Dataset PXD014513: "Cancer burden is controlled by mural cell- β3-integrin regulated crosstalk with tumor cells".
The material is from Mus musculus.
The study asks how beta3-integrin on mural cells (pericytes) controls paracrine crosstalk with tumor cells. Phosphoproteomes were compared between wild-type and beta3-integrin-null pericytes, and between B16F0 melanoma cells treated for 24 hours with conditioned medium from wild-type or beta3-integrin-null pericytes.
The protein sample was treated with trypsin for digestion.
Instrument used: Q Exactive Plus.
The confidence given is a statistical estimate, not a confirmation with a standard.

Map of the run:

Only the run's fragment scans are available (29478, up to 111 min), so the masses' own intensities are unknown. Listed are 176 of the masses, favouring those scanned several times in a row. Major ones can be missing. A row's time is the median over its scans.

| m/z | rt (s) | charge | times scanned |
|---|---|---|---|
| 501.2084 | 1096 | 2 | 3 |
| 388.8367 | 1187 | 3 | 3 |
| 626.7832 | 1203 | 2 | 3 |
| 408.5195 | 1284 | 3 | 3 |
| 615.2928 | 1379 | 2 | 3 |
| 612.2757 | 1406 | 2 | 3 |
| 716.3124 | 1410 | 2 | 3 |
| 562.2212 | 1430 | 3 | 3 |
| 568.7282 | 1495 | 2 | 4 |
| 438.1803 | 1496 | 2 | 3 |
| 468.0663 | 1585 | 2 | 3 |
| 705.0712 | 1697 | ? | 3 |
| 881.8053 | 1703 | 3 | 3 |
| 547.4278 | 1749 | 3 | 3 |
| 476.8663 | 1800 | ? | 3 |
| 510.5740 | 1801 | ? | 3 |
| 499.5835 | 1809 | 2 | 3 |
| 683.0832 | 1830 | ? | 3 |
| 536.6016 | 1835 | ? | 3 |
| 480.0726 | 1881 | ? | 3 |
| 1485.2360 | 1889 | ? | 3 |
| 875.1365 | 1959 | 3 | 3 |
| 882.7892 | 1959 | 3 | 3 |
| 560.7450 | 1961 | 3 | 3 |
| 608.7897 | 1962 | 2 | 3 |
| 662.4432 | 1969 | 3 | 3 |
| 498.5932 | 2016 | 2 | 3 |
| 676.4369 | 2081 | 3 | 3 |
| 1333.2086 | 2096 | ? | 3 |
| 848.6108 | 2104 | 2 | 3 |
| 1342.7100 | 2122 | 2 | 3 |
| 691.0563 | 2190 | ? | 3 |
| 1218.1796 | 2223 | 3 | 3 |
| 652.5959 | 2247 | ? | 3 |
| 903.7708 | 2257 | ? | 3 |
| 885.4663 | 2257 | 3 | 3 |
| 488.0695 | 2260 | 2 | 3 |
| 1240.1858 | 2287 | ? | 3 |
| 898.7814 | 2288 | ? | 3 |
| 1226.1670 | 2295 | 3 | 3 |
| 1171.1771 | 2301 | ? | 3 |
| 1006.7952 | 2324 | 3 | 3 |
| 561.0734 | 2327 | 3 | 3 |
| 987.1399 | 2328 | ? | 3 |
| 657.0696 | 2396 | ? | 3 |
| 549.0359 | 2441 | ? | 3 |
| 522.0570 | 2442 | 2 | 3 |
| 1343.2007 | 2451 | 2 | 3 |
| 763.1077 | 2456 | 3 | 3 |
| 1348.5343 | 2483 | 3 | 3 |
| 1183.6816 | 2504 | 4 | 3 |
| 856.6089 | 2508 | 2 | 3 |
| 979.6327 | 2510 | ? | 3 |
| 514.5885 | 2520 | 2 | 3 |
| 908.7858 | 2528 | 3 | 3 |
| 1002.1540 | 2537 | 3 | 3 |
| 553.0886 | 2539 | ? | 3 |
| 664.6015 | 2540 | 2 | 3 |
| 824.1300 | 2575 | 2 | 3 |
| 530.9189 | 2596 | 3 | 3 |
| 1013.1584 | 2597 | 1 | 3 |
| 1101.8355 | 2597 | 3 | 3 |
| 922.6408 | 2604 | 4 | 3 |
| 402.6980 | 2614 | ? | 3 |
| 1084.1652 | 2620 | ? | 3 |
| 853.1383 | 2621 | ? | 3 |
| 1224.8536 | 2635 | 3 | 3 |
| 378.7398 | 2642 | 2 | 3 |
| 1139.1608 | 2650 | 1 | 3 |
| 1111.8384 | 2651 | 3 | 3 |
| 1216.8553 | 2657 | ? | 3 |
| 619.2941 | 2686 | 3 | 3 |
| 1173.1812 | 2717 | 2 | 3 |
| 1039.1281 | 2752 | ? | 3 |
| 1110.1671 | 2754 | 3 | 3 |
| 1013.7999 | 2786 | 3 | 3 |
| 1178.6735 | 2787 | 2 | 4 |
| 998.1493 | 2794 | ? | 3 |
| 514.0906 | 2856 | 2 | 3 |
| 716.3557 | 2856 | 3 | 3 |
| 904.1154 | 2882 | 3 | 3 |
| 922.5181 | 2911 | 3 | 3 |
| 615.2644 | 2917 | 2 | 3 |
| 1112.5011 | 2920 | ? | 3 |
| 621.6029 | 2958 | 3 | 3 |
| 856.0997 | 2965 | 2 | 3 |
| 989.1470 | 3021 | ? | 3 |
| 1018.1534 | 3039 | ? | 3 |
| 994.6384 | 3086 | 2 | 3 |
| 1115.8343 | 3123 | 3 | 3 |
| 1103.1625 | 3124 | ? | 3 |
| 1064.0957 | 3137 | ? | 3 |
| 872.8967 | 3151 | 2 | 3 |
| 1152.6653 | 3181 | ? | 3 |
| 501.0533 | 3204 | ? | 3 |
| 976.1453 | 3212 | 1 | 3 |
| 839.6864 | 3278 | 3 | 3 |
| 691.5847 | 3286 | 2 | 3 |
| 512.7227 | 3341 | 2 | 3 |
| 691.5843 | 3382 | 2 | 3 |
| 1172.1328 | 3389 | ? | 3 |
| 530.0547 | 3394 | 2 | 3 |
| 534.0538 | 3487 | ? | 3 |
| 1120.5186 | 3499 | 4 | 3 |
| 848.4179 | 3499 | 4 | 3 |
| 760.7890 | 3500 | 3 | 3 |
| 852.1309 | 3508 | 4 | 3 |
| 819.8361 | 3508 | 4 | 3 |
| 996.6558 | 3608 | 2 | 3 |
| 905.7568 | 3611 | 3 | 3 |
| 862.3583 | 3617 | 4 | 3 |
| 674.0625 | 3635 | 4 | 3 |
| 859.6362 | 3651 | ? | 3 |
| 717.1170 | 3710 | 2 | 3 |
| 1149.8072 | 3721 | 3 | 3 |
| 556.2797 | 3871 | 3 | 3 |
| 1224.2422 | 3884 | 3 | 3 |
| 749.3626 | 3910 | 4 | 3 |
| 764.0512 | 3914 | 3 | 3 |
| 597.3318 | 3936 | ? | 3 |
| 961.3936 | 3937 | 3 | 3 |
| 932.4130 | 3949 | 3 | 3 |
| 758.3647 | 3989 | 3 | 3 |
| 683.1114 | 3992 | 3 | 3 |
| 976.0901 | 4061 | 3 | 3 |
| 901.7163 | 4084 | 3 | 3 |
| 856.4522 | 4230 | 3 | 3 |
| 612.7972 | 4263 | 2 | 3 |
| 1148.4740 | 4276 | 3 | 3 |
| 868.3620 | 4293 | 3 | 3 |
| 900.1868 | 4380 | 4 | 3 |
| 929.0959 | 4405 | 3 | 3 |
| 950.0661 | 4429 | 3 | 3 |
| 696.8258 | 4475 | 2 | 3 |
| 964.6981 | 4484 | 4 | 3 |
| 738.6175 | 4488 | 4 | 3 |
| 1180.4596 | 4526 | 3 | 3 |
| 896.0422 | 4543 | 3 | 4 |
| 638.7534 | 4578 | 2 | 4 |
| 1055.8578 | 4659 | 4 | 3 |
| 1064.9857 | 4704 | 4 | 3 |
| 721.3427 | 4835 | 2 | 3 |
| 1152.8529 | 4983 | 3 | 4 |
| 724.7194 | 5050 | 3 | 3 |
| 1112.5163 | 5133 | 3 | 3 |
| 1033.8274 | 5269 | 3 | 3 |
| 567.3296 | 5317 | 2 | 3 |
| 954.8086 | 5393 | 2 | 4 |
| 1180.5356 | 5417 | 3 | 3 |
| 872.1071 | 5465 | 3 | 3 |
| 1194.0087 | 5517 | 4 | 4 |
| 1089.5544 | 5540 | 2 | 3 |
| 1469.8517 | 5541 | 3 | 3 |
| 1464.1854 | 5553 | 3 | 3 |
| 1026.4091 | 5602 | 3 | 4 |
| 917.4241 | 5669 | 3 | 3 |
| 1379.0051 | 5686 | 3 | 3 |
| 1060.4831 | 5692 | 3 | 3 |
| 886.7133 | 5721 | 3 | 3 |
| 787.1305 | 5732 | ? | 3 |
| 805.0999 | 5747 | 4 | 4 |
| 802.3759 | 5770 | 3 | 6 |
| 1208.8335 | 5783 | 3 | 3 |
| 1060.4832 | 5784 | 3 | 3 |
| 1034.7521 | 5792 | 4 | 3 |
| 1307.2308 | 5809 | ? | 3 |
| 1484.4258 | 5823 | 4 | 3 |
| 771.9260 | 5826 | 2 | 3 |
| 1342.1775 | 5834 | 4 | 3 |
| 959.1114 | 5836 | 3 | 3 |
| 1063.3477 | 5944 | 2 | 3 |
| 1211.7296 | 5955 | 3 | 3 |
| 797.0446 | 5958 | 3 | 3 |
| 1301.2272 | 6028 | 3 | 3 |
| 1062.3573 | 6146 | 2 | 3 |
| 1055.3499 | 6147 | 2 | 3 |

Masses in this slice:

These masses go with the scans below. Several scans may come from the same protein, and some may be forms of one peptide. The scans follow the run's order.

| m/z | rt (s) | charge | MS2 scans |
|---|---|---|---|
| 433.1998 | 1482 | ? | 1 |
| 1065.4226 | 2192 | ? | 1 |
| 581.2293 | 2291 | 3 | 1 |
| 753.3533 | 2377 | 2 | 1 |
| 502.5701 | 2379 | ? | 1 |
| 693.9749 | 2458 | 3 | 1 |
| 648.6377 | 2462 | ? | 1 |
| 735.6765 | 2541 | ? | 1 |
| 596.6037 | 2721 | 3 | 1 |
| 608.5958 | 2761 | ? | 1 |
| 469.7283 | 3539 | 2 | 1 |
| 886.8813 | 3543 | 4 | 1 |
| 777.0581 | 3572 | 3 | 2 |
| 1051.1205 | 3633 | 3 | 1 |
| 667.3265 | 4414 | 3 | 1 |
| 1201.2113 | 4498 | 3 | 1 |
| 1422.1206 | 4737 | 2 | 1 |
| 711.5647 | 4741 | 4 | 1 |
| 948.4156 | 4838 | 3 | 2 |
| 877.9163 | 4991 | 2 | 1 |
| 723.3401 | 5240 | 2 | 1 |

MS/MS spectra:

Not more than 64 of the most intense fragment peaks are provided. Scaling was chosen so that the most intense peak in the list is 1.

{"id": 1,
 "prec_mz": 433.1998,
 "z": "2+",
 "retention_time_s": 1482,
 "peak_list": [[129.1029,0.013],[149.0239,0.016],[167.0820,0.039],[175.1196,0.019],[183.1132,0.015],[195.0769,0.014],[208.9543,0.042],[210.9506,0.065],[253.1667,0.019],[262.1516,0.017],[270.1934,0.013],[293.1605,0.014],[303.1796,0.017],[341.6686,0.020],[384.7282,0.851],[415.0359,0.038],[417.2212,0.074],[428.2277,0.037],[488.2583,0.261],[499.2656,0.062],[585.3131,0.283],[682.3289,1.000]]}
Fragment annotation: 175.1196 y1; 303.1796 y2; 417.2212 y3; 488.2583 y4; 585.3131 y5; 293.1605 y5²⁺; 183.1132 b2-H3PO4
Match: LS[+79.9663]PANQR
Assignment confidence: 0.99

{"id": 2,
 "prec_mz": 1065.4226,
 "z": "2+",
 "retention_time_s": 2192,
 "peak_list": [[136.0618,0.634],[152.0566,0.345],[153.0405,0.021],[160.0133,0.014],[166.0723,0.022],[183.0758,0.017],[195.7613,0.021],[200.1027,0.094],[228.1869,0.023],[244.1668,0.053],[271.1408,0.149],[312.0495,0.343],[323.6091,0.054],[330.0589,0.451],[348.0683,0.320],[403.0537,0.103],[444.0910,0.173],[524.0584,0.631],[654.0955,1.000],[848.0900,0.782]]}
Fragment annotation: 244.1668 y2; 200.1027 b2; 271.1408 b3; 183.0758 b2-NH3
Match: AQAVSEEEEEEEGQSSS[+79.9663]PK
Assignment confidence: 0.35
Competing matches: AQAVSEEEEEEEGQS[+79.9663]SSPK (prob. 0.10); AQAVSEEEEEEEGQSS[+79.9663]SPK (prob. 0.10); something else (prob. 0.45)
Same sequence; the site is what is uncertain.

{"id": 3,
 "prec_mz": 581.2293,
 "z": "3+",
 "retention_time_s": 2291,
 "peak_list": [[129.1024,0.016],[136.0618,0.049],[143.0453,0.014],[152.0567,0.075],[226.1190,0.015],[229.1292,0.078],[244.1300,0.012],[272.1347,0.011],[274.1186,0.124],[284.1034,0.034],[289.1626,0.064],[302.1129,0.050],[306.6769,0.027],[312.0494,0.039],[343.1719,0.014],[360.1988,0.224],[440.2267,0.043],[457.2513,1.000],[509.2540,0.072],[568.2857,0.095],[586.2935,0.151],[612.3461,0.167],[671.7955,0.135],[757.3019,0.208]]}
Fragment annotation: 289.1626 y3; 360.1988 y4; 457.2513 y5; 229.1292 y5²⁺; 586.2935 y6; 302.1129 b2; 272.1347 y3-NH3; 343.1719 y4-NH3; 440.2267 y5-NH3; 568.2857 y6-H2O; 671.7955 y13-H3PO4²⁺; 284.1034 b2-H2O; 274.1186 a2; 226.1190 PAG internal; 244.1300 DK internal
Match: DWDKES[+79.9663]EGEEPAGGR
Assignment confidence: 0.90

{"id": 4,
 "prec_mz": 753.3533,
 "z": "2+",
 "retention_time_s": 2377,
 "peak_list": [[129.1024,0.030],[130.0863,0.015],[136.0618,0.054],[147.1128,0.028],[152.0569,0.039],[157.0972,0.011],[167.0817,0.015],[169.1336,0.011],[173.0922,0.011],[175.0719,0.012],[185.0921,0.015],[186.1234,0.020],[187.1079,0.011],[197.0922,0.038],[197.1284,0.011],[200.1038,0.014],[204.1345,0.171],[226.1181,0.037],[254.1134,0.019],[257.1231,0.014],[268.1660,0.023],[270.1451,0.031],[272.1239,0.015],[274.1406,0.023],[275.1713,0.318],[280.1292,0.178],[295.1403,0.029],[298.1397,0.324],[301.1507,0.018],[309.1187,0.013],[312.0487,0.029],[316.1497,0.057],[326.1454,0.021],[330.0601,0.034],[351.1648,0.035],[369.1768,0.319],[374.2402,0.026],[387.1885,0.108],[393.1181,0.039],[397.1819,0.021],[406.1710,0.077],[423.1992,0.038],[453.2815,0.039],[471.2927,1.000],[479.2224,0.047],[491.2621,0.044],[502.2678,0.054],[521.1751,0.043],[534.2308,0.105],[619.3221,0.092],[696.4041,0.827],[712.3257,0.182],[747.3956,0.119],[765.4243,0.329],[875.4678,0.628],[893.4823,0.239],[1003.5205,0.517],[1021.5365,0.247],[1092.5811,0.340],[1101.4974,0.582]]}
Fragment annotation: 147.1128 y1; 204.1345 y2; 275.1713 y3; 374.2402 y4; 471.2927 y5; 696.4041 y7; 316.1497 b3; 387.1885 b4; 129.1024 y1-H2O; 130.0863 y1-NH3; 186.1234 y2-H2O; 765.4243 y8-H3PO4; 423.1992 y8-H2O²⁺; 893.4823 y9-H3PO4; 1021.5365 y10-H3PO4; 1092.5811 y11-H3PO4; 197.0922 b2-H2O; 298.1397 b3-H2O; 369.1768 b4-H2O; 712.3257 b7-H3PO4; 187.1079 a2; 169.1336 PV-CO internal; 173.0922 TA internal; 197.1284 PV internal; 200.1038 AQ internal; 226.1181 PQ internal; 257.1231 QQ internal; 268.1660 PVA internal; 274.1406 TTA internal; 301.1507 TAQ internal; 393.1181 QS[+79.9663]P internal; 521.1751 QQS[+79.9663]P internal
Match: [+42.0106]-ATTAQQS[+79.9663]PQPVAGK
Assignment confidence: 0.99

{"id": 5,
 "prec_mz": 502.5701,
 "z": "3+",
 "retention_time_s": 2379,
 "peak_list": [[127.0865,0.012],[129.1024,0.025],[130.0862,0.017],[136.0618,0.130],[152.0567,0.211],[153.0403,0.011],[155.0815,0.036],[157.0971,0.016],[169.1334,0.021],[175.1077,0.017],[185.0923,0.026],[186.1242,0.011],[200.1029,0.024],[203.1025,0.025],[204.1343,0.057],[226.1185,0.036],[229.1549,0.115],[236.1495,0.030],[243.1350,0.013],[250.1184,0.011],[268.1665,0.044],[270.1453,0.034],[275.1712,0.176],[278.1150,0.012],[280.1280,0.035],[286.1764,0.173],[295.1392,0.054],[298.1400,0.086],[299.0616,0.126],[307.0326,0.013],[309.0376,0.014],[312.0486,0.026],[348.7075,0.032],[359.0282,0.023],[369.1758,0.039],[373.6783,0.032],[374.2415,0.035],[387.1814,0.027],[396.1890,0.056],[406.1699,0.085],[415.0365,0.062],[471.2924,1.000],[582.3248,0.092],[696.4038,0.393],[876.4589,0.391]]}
The same neutral mass as scan 4, in a different charge state and at about the same time. The peaks in common include that scan's y2, y3, y4, y5 and y7.
Fragment annotation: 204.1343 y2; 275.1712 y3; 374.2415 y4; 471.2924 y5; 236.1495 y5²⁺; 696.4038 y7; 348.7075 y7²⁺; 129.1024 y1-H2O; 130.0862 y1-NH3; 186.1242 y2-H2O; 582.3248 y6-NH3; 298.1400 b3-H2O; 369.1758 b4-H2O; 175.1077 TT-CO internal; 185.0923 TT-H2O internal; 200.1029 AQ internal; 203.1025 TT internal; 226.1185 PQ internal; 268.1665 PVA internal
Match: [+42.0106]-ATTAQQS[+79.9663]PQPVAGK
Assignment confidence: 0.80
Competing matches: [+42.0106]-ATT[+79.9663]AQQSPQPVAGK (prob. 0.05); something else (prob. 0.15)
Same sequence; the site is what is uncertain.

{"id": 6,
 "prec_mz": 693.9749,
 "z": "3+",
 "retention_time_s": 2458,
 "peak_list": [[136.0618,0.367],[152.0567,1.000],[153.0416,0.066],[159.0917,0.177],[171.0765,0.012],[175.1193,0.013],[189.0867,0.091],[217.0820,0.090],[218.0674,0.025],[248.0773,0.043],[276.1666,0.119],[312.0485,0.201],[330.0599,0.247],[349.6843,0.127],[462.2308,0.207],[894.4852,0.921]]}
Fragment annotation: 175.1193 y1; 276.1666 y2; 462.2308 y4; 349.6843 y6²⁺; 894.4852 y8; 217.0820 b2; 189.0867 a2; 159.0917 immonium W
Match: SEWSDASQKS[+79.9663]PVHVGETR
Assignment confidence: 0.65
Competing matches: SEWS[+79.9663]DASQKSPVHVGETR (prob. 0.15); SEWSDAS[+79.9663]QKSPVHVGETR (prob. 0.10)
Same sequence; the site is what is uncertain.

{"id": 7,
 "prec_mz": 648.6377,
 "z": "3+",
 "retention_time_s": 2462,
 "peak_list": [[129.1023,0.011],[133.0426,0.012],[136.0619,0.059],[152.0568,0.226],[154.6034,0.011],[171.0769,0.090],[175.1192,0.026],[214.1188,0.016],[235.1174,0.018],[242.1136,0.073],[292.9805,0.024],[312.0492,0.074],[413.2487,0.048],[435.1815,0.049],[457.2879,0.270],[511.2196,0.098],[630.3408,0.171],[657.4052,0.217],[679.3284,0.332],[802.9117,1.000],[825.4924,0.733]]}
Fragment annotation: 175.1192 y1; 457.2879 y4; 657.4052 y6; 825.4924 y8; 413.2487 y8²⁺; 679.3284 y12²⁺; 171.0769 b2; 242.1136 b3; 630.3408 y12-H3PO4²⁺; 802.9117 y15-H3PO4²⁺; 511.2196 b10-H3PO4²⁺; 214.1188 a3; 235.1174 PH internal; 133.0426 immonium C(cam)
Match: [+42.0106]-AGAC[+57.0215]GKPHMS[+79.9663]PASLPGKR
Assignment confidence: 0.90

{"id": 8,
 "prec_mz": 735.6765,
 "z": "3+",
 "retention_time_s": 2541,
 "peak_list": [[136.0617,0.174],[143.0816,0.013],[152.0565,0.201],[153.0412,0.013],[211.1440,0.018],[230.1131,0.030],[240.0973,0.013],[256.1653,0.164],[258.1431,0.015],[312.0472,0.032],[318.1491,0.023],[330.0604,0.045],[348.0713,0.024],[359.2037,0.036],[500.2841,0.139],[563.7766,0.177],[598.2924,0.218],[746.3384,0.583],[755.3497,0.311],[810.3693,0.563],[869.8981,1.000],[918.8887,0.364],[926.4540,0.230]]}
Fragment annotation: 500.2841 y4; 563.7766 y9²⁺; 918.8887 y15²⁺; 143.0816 b2; 256.1653 b3; 258.1431 y2-NH3; 598.2924 y10-H3PO4²⁺; 755.3497 y13-H3PO4²⁺; 869.8981 y15-H3PO4²⁺; 926.4540 y16-H3PO4²⁺; 230.1131 TQ internal
Match: AALLTQQADS[+79.9663]PEDREPQQK
Assignment confidence: 0.90

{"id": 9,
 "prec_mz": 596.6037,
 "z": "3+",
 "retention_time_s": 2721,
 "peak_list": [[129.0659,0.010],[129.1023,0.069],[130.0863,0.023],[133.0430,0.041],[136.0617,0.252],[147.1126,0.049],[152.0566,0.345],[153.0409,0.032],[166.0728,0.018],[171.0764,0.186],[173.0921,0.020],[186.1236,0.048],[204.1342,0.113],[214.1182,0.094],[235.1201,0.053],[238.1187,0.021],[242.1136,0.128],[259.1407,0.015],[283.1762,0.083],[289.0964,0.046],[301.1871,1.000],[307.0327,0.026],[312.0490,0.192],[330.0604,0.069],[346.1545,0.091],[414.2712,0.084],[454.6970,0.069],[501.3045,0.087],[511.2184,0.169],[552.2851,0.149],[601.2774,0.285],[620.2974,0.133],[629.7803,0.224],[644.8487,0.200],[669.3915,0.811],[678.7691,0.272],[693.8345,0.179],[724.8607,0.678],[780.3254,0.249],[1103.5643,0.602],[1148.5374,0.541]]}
Relative to scan 7, this peptide measures about 156.10 Da lighter. Recurring here: scan 7's b2 and b3. Shifted by that mass, divided by the ion's charge: scan 7's y4 to 301.1871 (y3 here), y6 to 501.3045 (y5 here), y8 to 669.3915 (y7 here), y12²⁺ to 601.2774 (y11²⁺ here).
Fragment annotation: 147.1126 y1; 204.1342 y2; 301.1871 y3; 414.2712 y4; 501.3045 y5; 669.3915 y7; 601.2774 y11²⁺; 693.8345 y13²⁺; 171.0764 b2; 242.1136 b3; 129.1023 y1-H2O; 130.0863 y1-NH3; 186.1236 y2-H2O; 283.1762 y3-H2O; 1103.5643 y11-H3PO4; 552.2851 y11-H3PO4²⁺; 644.8487 y13-H3PO4²⁺; 724.8607 y14-H3PO4²⁺; 511.2184 b10-H3PO4²⁺; 678.7691 b13-H2O²⁺; 214.1182 a3; 129.0659 GA internal; 235.1201 PH internal; 289.0964 GAC[+57.0215] internal; 346.1545 C[+57.0215]GK internal; 133.0430 immonium C(cam)
Match: [+42.0106]-AGAC[+57.0215]GKPHMS[+79.9663]PASLPGK
Assignment confidence: 0.99

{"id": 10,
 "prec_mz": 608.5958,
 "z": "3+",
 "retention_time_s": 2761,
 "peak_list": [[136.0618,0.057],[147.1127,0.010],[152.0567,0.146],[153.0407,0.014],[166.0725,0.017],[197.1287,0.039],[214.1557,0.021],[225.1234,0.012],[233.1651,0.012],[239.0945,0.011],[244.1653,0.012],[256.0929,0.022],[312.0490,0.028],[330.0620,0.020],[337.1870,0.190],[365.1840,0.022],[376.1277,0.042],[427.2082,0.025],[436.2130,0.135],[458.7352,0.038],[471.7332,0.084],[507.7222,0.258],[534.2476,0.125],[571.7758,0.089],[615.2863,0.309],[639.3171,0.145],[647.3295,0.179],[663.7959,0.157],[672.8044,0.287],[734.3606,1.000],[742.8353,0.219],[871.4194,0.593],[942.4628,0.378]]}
Fragment annotation: 534.2476 y4; 647.3295 y5; 734.3606 y6; 871.4194 y7; 436.2130 y7²⁺; 942.4628 y8; 471.7332 y8²⁺; 571.7758 y10²⁺; 615.2863 y11²⁺; 672.8044 y12²⁺; 427.2082 y7-H2O²⁺; 663.7959 y12-H2O²⁺; 742.8353 y14-H3PO4²⁺; 225.1234 b2-NH3; 214.1557 a2
Match: QLS[+79.9663]ADSAEAHSLNMNR
Assignment confidence: 0.90
Competing matches: QLSADS[+79.9663]AEAHSLNMNR (prob. 0.05)
Same sequence; the site is what is uncertain.

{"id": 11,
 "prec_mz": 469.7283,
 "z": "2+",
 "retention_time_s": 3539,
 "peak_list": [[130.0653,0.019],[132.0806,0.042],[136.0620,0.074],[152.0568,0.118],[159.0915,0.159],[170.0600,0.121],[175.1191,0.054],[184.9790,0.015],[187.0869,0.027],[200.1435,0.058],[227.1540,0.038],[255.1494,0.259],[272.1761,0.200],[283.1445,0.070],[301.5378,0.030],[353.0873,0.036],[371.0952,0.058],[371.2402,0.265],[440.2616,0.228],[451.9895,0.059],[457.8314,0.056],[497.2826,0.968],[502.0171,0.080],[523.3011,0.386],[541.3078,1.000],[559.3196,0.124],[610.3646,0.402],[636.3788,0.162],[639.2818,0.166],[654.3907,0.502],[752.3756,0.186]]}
Fragment annotation: 175.1191 y1; 371.2402 y3; 639.2818 y5; 752.3756 y6; 440.2616 y4-H3PO4; 541.3078 y5-H3PO4; 654.3907 y6-H3PO4; 272.1761 a2; 159.0915 immonium W
Match: WLTS[+79.9663]PVR
Assignment confidence: 0.95

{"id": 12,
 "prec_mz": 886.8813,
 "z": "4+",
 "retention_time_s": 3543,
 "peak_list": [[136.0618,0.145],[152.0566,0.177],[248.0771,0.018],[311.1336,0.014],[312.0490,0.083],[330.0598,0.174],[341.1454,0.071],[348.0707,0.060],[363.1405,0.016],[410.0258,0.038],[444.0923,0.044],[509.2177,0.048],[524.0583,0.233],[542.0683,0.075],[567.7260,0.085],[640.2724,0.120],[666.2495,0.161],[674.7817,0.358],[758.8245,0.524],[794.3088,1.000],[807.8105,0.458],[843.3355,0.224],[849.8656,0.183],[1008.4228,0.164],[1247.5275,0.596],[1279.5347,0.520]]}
Fragment annotation: no assignments
Match: unidentified

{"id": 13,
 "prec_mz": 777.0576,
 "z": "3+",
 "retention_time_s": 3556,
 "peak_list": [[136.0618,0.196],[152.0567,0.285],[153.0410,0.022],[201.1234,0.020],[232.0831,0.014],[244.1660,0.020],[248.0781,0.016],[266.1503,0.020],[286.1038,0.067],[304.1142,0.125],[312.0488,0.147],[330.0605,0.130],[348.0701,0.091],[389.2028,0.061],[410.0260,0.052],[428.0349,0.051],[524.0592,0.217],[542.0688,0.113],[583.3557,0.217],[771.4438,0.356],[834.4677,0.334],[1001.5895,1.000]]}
Fragment annotation: 244.1660 y2; 583.3557 y5; 1001.5895 y9; 771.4438 y15²⁺; 304.1142 b3; 834.4677 y17-H3PO4²⁺; 286.1038 b3-H2O; 201.1234 VT internal
Match: TSDIFGS[+79.9663]PVTATAPLAHPNKPK
Assignment confidence: 0.90

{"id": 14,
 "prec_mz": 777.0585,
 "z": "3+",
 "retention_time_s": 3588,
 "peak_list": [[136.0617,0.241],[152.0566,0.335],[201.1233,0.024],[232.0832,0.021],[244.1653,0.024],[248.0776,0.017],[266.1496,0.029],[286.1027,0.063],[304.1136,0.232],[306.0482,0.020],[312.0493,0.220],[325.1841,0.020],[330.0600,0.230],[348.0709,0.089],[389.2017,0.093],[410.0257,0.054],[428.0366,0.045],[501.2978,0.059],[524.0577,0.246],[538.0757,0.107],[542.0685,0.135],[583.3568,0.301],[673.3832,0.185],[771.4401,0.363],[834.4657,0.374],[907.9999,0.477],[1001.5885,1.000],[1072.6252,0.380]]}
The same precursor as scan 13. Shared peaks include scan 13's b3, y2, y5, y9 and y15²⁺.
Fragment annotation: 244.1653 y2; 583.3568 y5; 1001.5885 y9; 501.2978 y9²⁺; 1072.6252 y10; 673.3832 y13²⁺; 771.4401 y15²⁺; 304.1136 b3; 834.4657 y17-H3PO4²⁺; 907.9999 y18-H3PO4²⁺; 286.1027 b3-H2O; 201.1233 VT internal
Match: TSDIFGS[+79.9663]PVTATAPLAHPNKPK
Assignment confidence: 0.90

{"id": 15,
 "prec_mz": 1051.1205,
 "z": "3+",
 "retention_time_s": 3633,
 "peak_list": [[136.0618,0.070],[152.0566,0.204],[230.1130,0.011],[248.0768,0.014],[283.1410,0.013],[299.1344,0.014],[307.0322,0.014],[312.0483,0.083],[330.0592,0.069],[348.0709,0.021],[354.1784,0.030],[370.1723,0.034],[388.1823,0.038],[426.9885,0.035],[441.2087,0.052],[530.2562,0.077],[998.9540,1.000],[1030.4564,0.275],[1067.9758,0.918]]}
Fragment annotation: 1030.4564 y8; 998.9540 y19²⁺; 230.1130 b3; 388.1823 b5; 530.2562 b7; 299.1344 b4-H2O; 370.1723 b5-H2O; 441.2087 b6-H2O; 283.1410 PAGG internal
Match: AASSAAAASAAASS[+79.9663]PAGGGGEAQELLEHC[+57.0215]GVC[+57.0215]R
Assignment confidence: 0.40
Competing matches: AASSAAAAS[+79.9663]AAASSPAGGGGEAQELLEHC[+57.0215]GVC[+57.0215]R (prob. 0.10); AASSAAAASAAAS[+79.9663]SPAGGGGEAQELLEHC[+57.0215]GVC[+57.0215]R (prob. 0.05); something else (prob. 0.45)
Same sequence; the site is what is uncertain.

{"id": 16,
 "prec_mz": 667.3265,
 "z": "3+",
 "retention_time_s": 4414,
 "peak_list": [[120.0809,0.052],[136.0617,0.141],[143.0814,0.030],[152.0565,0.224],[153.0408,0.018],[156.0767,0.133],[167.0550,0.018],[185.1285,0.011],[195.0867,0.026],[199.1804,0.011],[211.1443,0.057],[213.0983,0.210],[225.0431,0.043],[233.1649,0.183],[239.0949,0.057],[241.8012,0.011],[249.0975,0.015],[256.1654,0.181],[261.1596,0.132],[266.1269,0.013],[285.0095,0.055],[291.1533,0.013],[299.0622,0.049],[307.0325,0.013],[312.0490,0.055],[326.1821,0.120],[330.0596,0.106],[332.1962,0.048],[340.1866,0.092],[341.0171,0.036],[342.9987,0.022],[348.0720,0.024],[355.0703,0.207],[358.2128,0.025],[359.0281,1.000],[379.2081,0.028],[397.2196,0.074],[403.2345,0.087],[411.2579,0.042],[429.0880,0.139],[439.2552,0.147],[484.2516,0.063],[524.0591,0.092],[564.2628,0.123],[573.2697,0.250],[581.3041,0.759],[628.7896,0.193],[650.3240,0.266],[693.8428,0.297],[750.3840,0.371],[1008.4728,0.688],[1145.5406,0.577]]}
Fragment annotation: 156.0767 y1; 213.0983 y2; 326.1821 y3; 397.2196 y4; 484.2516 y5; 581.3041 y6; 291.1533 y6²⁺; 143.0814 b2; 256.1654 b3; 403.2345 b4; 195.0867 y2-H2O; 379.2081 y4-H2O; 650.3240 y7-H3PO4; 1008.4728 y10-H3PO4; 1145.5406 y11-H3PO4; 573.2697 y11-H3PO4²⁺; 693.8428 y13-H3PO4²⁺; 750.3840 y14-H3PO4²⁺; 185.1285 AL internal; 233.1649 LF-CO internal; 261.1596 LF internal; 266.1269 QH internal; 332.1962 ALF internal; 120.0809 immonium F
Match: AALFLLQHTEQS[+79.9663]PSALGH
Assignment confidence: 0.95

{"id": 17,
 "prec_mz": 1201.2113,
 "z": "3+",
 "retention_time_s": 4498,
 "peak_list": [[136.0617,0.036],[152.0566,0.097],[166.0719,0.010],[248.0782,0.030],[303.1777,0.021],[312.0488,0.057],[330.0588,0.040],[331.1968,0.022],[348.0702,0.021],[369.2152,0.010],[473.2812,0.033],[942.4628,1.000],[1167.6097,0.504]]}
Fragment annotation: 303.1777 y2; 473.2812 y4; 942.4628 y8; 1167.6097 b12; 369.2152 TPAV internal
Match: GPSPLVTM[+15.9949]TPAVPAVT[+79.9663]PVDEESSDGEPDQEAVQR
Assignment confidence: 0.25
Competing matches: GPSPLVTM[+15.9949]TPAVPAVTPVDEESS[+79.9663]DGEPDQEAVQR (prob. 0.20); GPSPLVTM[+15.9949]TPAVPAVTPVDEES[+79.9663]SDGEPDQEAVQR (prob. 0.15); something else (prob. 0.40)
Same sequence; the site is what is uncertain.

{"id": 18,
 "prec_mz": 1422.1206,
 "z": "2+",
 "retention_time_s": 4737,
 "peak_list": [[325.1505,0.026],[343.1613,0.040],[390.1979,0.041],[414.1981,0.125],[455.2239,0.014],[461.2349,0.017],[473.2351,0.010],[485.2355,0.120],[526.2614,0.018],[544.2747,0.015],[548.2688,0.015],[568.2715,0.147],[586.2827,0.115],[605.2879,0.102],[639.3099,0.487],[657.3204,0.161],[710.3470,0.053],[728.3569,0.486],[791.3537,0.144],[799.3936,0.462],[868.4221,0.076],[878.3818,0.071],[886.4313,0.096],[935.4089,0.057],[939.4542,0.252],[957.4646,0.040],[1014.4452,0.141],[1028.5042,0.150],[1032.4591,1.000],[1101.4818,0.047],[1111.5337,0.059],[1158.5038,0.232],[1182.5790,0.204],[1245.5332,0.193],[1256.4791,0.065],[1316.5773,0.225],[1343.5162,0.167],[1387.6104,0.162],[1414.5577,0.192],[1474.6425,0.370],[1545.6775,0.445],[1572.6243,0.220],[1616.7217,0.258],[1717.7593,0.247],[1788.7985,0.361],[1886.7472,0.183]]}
Fragment annotation: 390.1979 y4; 461.2349 y5; 548.2688 y6; 605.2879 y7; 791.3537 y9; 878.3818 y10; 935.4089 y11; 1032.4591 y12; 1256.4791 y14; 1343.5162 y15; 1414.5577 y16; 1572.6243 y18; 343.1613 b4; 414.1981 b5; 485.2355 b6; 586.2827 b7; 657.3204 b8; 728.3569 b9; 799.3936 b10; 886.4313 b11; 957.4646 b12; 1028.5042 b13; 1014.4452 y12-H2O; 1101.4818 y13-H3PO4; 1158.5038 y14-H3PO4; 1245.5332 y15-H3PO4; 1316.5773 y16-H3PO4; 1387.6104 y17-H3PO4; 1474.6425 y18-H3PO4; 1545.6775 y19-H3PO4; 1616.7217 y20-H3PO4; 1717.7593 y21-H3PO4; 1788.7985 y22-H3PO4; 325.1505 b4-H2O; 568.2715 b7-H2O; 639.3099 b8-H2O; 710.3470 b9-H2O; 868.4221 b11-H2O; 939.4542 b12-H2O; 1111.5337 b14-H2O; 1182.5790 b15-H2O
Match: [+42.0106]-AASAAATAAASAATAASAASGS[+79.9663]PGSGEGSAGGEK
Assignment confidence: 0.99

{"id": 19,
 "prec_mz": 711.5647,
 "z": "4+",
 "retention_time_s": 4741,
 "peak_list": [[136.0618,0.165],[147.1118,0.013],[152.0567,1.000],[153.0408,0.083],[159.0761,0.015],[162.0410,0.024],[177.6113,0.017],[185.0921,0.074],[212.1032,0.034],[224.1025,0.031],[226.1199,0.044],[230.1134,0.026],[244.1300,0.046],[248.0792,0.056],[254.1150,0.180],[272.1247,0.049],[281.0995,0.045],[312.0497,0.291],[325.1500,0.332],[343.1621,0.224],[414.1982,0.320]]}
Fragment annotation: 147.1118 y1; 185.0921 b2; 272.1247 b3; 343.1621 b4; 414.1982 b5; 254.1150 b3-H2O; 325.1500 b4-H2O; 244.1300 a3; 159.0761 AS internal; 212.1032 ASA-H2O internal; 230.1134 ASA internal
Match: [+42.0106]-AASAAATAAASAATAASAASGS[+79.9663]PGSGEGSAGGEK
Assignment confidence: 0.20
Competing matches: [+42.0106]-AASAAATAAASAATAASAASGSPGSGEGS[+79.9663]AGGEK (prob. 0.15); [+42.0106]-AASAAATAAASAATAASAASGSPGS[+79.9663]GEGSAGGEK (prob. 0.05); something else (prob. 0.60)
Same sequence; the site is what is uncertain.

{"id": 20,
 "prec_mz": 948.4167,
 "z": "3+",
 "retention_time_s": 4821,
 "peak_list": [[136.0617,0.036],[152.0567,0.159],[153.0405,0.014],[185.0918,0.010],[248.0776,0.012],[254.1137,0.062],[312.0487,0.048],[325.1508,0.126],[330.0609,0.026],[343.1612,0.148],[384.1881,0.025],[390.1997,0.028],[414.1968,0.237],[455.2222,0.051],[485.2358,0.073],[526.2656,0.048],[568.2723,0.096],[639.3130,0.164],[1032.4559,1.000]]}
Fragment annotation: 390.1997 y4; 1032.4559 y12; 185.0918 b2; 343.1612 b4; 414.1968 b5; 485.2358 b6; 254.1137 b3-H2O; 325.1508 b4-H2O; 568.2723 b7-H2O; 639.3130 b8-H2O
Match: [+42.0106]-AASAAATAAASAATAASAASGS[+79.9663]PGSGEGSAGGEK
Assignment confidence: 0.20
Competing matches: [+42.0106]-AASAAATAAASAATAASAAS[+79.9663]GSPGSGEGSAGGEK (prob. 0.10); [+42.0106]-AASAAAT[+79.9663]AAASAATAASAASGSPGSGEGSAGGEK (prob. 0.10); [+42.0106]-AASAAATAAASAATAAS[+79.9663]AASGSPGSGEGSAGGEK (prob. 0.10); something else (prob. 0.50)
Same sequence; the site is what is uncertain.

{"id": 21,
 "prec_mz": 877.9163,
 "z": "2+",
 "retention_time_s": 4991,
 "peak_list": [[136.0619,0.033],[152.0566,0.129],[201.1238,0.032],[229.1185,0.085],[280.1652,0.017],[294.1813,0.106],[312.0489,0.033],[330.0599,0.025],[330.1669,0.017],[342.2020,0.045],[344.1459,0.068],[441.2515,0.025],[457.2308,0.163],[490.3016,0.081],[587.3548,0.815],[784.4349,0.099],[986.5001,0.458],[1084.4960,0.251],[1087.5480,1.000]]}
Fragment annotation: 294.1813 y2; 490.3016 y4; 587.3548 y5; 229.1185 b2; 342.2020 b3; 457.2308 b4; 784.4349 y7-H3PO4; 986.5001 y9-H3PO4; 1087.5480 y10-H3PO4; 201.1238 a2; 330.1669 DLT internal; 344.1459 DLD internal; 441.2515 PPVF internal
Match: LDLDLTSDS[+79.9663]QPPVFK
Assignment confidence: 0.90
Competing matches: LDLDLTS[+79.9663]DSQPPVFK (prob. 0.10)
Same sequence; the site is what is uncertain.

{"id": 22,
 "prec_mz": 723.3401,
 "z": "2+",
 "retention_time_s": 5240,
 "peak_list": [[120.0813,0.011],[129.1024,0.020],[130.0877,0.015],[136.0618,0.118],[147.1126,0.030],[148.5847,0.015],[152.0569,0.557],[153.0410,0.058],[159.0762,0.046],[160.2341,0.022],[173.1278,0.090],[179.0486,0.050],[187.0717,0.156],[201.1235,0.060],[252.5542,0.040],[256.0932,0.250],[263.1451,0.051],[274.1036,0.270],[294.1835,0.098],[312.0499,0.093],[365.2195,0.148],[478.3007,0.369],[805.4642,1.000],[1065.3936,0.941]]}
Fragment annotation: 147.1126 y1; 294.1835 y2; 365.2195 y3; 478.3007 y4; 805.4642 y7; 187.0717 b2; 274.1036 b3; 129.1024 y1-H2O; 130.0877 y1-NH3; 256.0932 b3-H2O; 159.0762 a2; 173.1278 SL-CO internal; 201.1235 SL internal; 120.0813 immonium F
Match: DASLS[+79.9663]SPVMLAFK
Assignment confidence: 0.55
Competing matches: DASLSS[+79.9663]PVMLAFK (prob. 0.45)
Same sequence; the site is what is uncertain.

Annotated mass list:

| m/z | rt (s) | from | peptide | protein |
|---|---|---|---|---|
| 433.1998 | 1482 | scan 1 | LS[+79.9663]PANQR | Trim28 |
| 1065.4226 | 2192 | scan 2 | AQAVSEEEEEEEGQSSS[+79.9663]PK (only a guess) | Ddx24, if the peptide is right |
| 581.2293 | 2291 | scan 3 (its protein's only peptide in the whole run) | DWDKES[+79.9663]EGEEPAGGR | Rrp15 (rests on one peptide) |
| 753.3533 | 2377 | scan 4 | [+42.0106]-ATTAQQS[+79.9663]PQPVAGK | Thumpd1 |
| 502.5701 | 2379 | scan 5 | [+42.0106]-ATTAQQS[+79.9663]PQPVAGK (site uncertain) | Thumpd1 |
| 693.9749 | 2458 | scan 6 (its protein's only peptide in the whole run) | SEWSDASQKS[+79.9663]PVHVGETR (site uncertain) | Trim24 (rests on one peptide) |
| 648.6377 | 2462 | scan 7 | [+42.0106]-AGAC[+57.0215]GKPHMS[+79.9663]PASLPGKR | Bop1 |
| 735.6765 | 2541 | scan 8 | AALLTQQADS[+79.9663]PEDREPQQK | Elac2 |
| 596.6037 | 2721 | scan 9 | [+42.0106]-AGAC[+57.0215]GKPHMS[+79.9663]PASLPGK | Bop1 |
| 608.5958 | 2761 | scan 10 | QLS[+79.9663]ADSAEAHSLNMNR (site uncertain) | Sik3 |
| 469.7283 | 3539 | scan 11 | WLTS[+79.9663]PVR | Trio (or a close relative) |
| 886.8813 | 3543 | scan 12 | not assigned | - |
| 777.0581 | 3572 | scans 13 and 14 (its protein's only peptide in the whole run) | TSDIFGS[+79.9663]PVTATAPLAHPNKPK | Jpt2 (rests on one peptide) |
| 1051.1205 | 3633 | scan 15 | AASSAAAASAAASS[+79.9663]PAGGGGEAQELLEHC[+57.0215]GVC[+57.0215]R (only a guess) | Trim28, if the peptide is right |
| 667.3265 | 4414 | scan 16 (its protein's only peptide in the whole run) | AALFLLQHTEQS[+79.9663]PSALGH | Irf9 (rests on one peptide) |
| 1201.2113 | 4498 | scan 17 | GPSPLVTM[+15.9949]TPAVPAVT[+79.9663]PVDEESSDGEPDQEAVQR (only a guess) | Sik3, if the peptide is right |
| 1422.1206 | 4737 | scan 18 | [+42.0106]-AASAAATAAASAATAASAASGS[+79.9663]PGSGEGSAGGEK | Trim28 |
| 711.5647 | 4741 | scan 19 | [+42.0106]-AASAAATAAASAATAASAASGS[+79.9663]PGSGEGSAGGEK (only a guess) | Trim28, if the peptide is right |
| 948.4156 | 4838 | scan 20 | [+42.0106]-AASAAATAAASAATAASAASGS[+79.9663]PGSGEGSAGGEK (only a guess) | Trim28, if the peptide is right |
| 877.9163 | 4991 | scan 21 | LDLDLTSDS[+79.9663]QPPVFK (site uncertain) | Trim28 |
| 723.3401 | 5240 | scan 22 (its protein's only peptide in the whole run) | DASLS[+79.9663]SPVMLAFK (site uncertain) | Tsnax (rests on one peptide) |

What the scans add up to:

- Scans 1, 18 and 21: 3 peptides of Transcription intermediary factor 1-beta (Trim28, Q62318). These scans cover residues 2-35, 493-507 and 696-702 of its 834 residues. Scans 15, 19 and 20 may belong here too.
- Scans 7 and 9: 2 peptides of Ribosome biogenesis protein BOP1 (Bop1, P97452). These scans cover residues 2-19 of its 732 residues.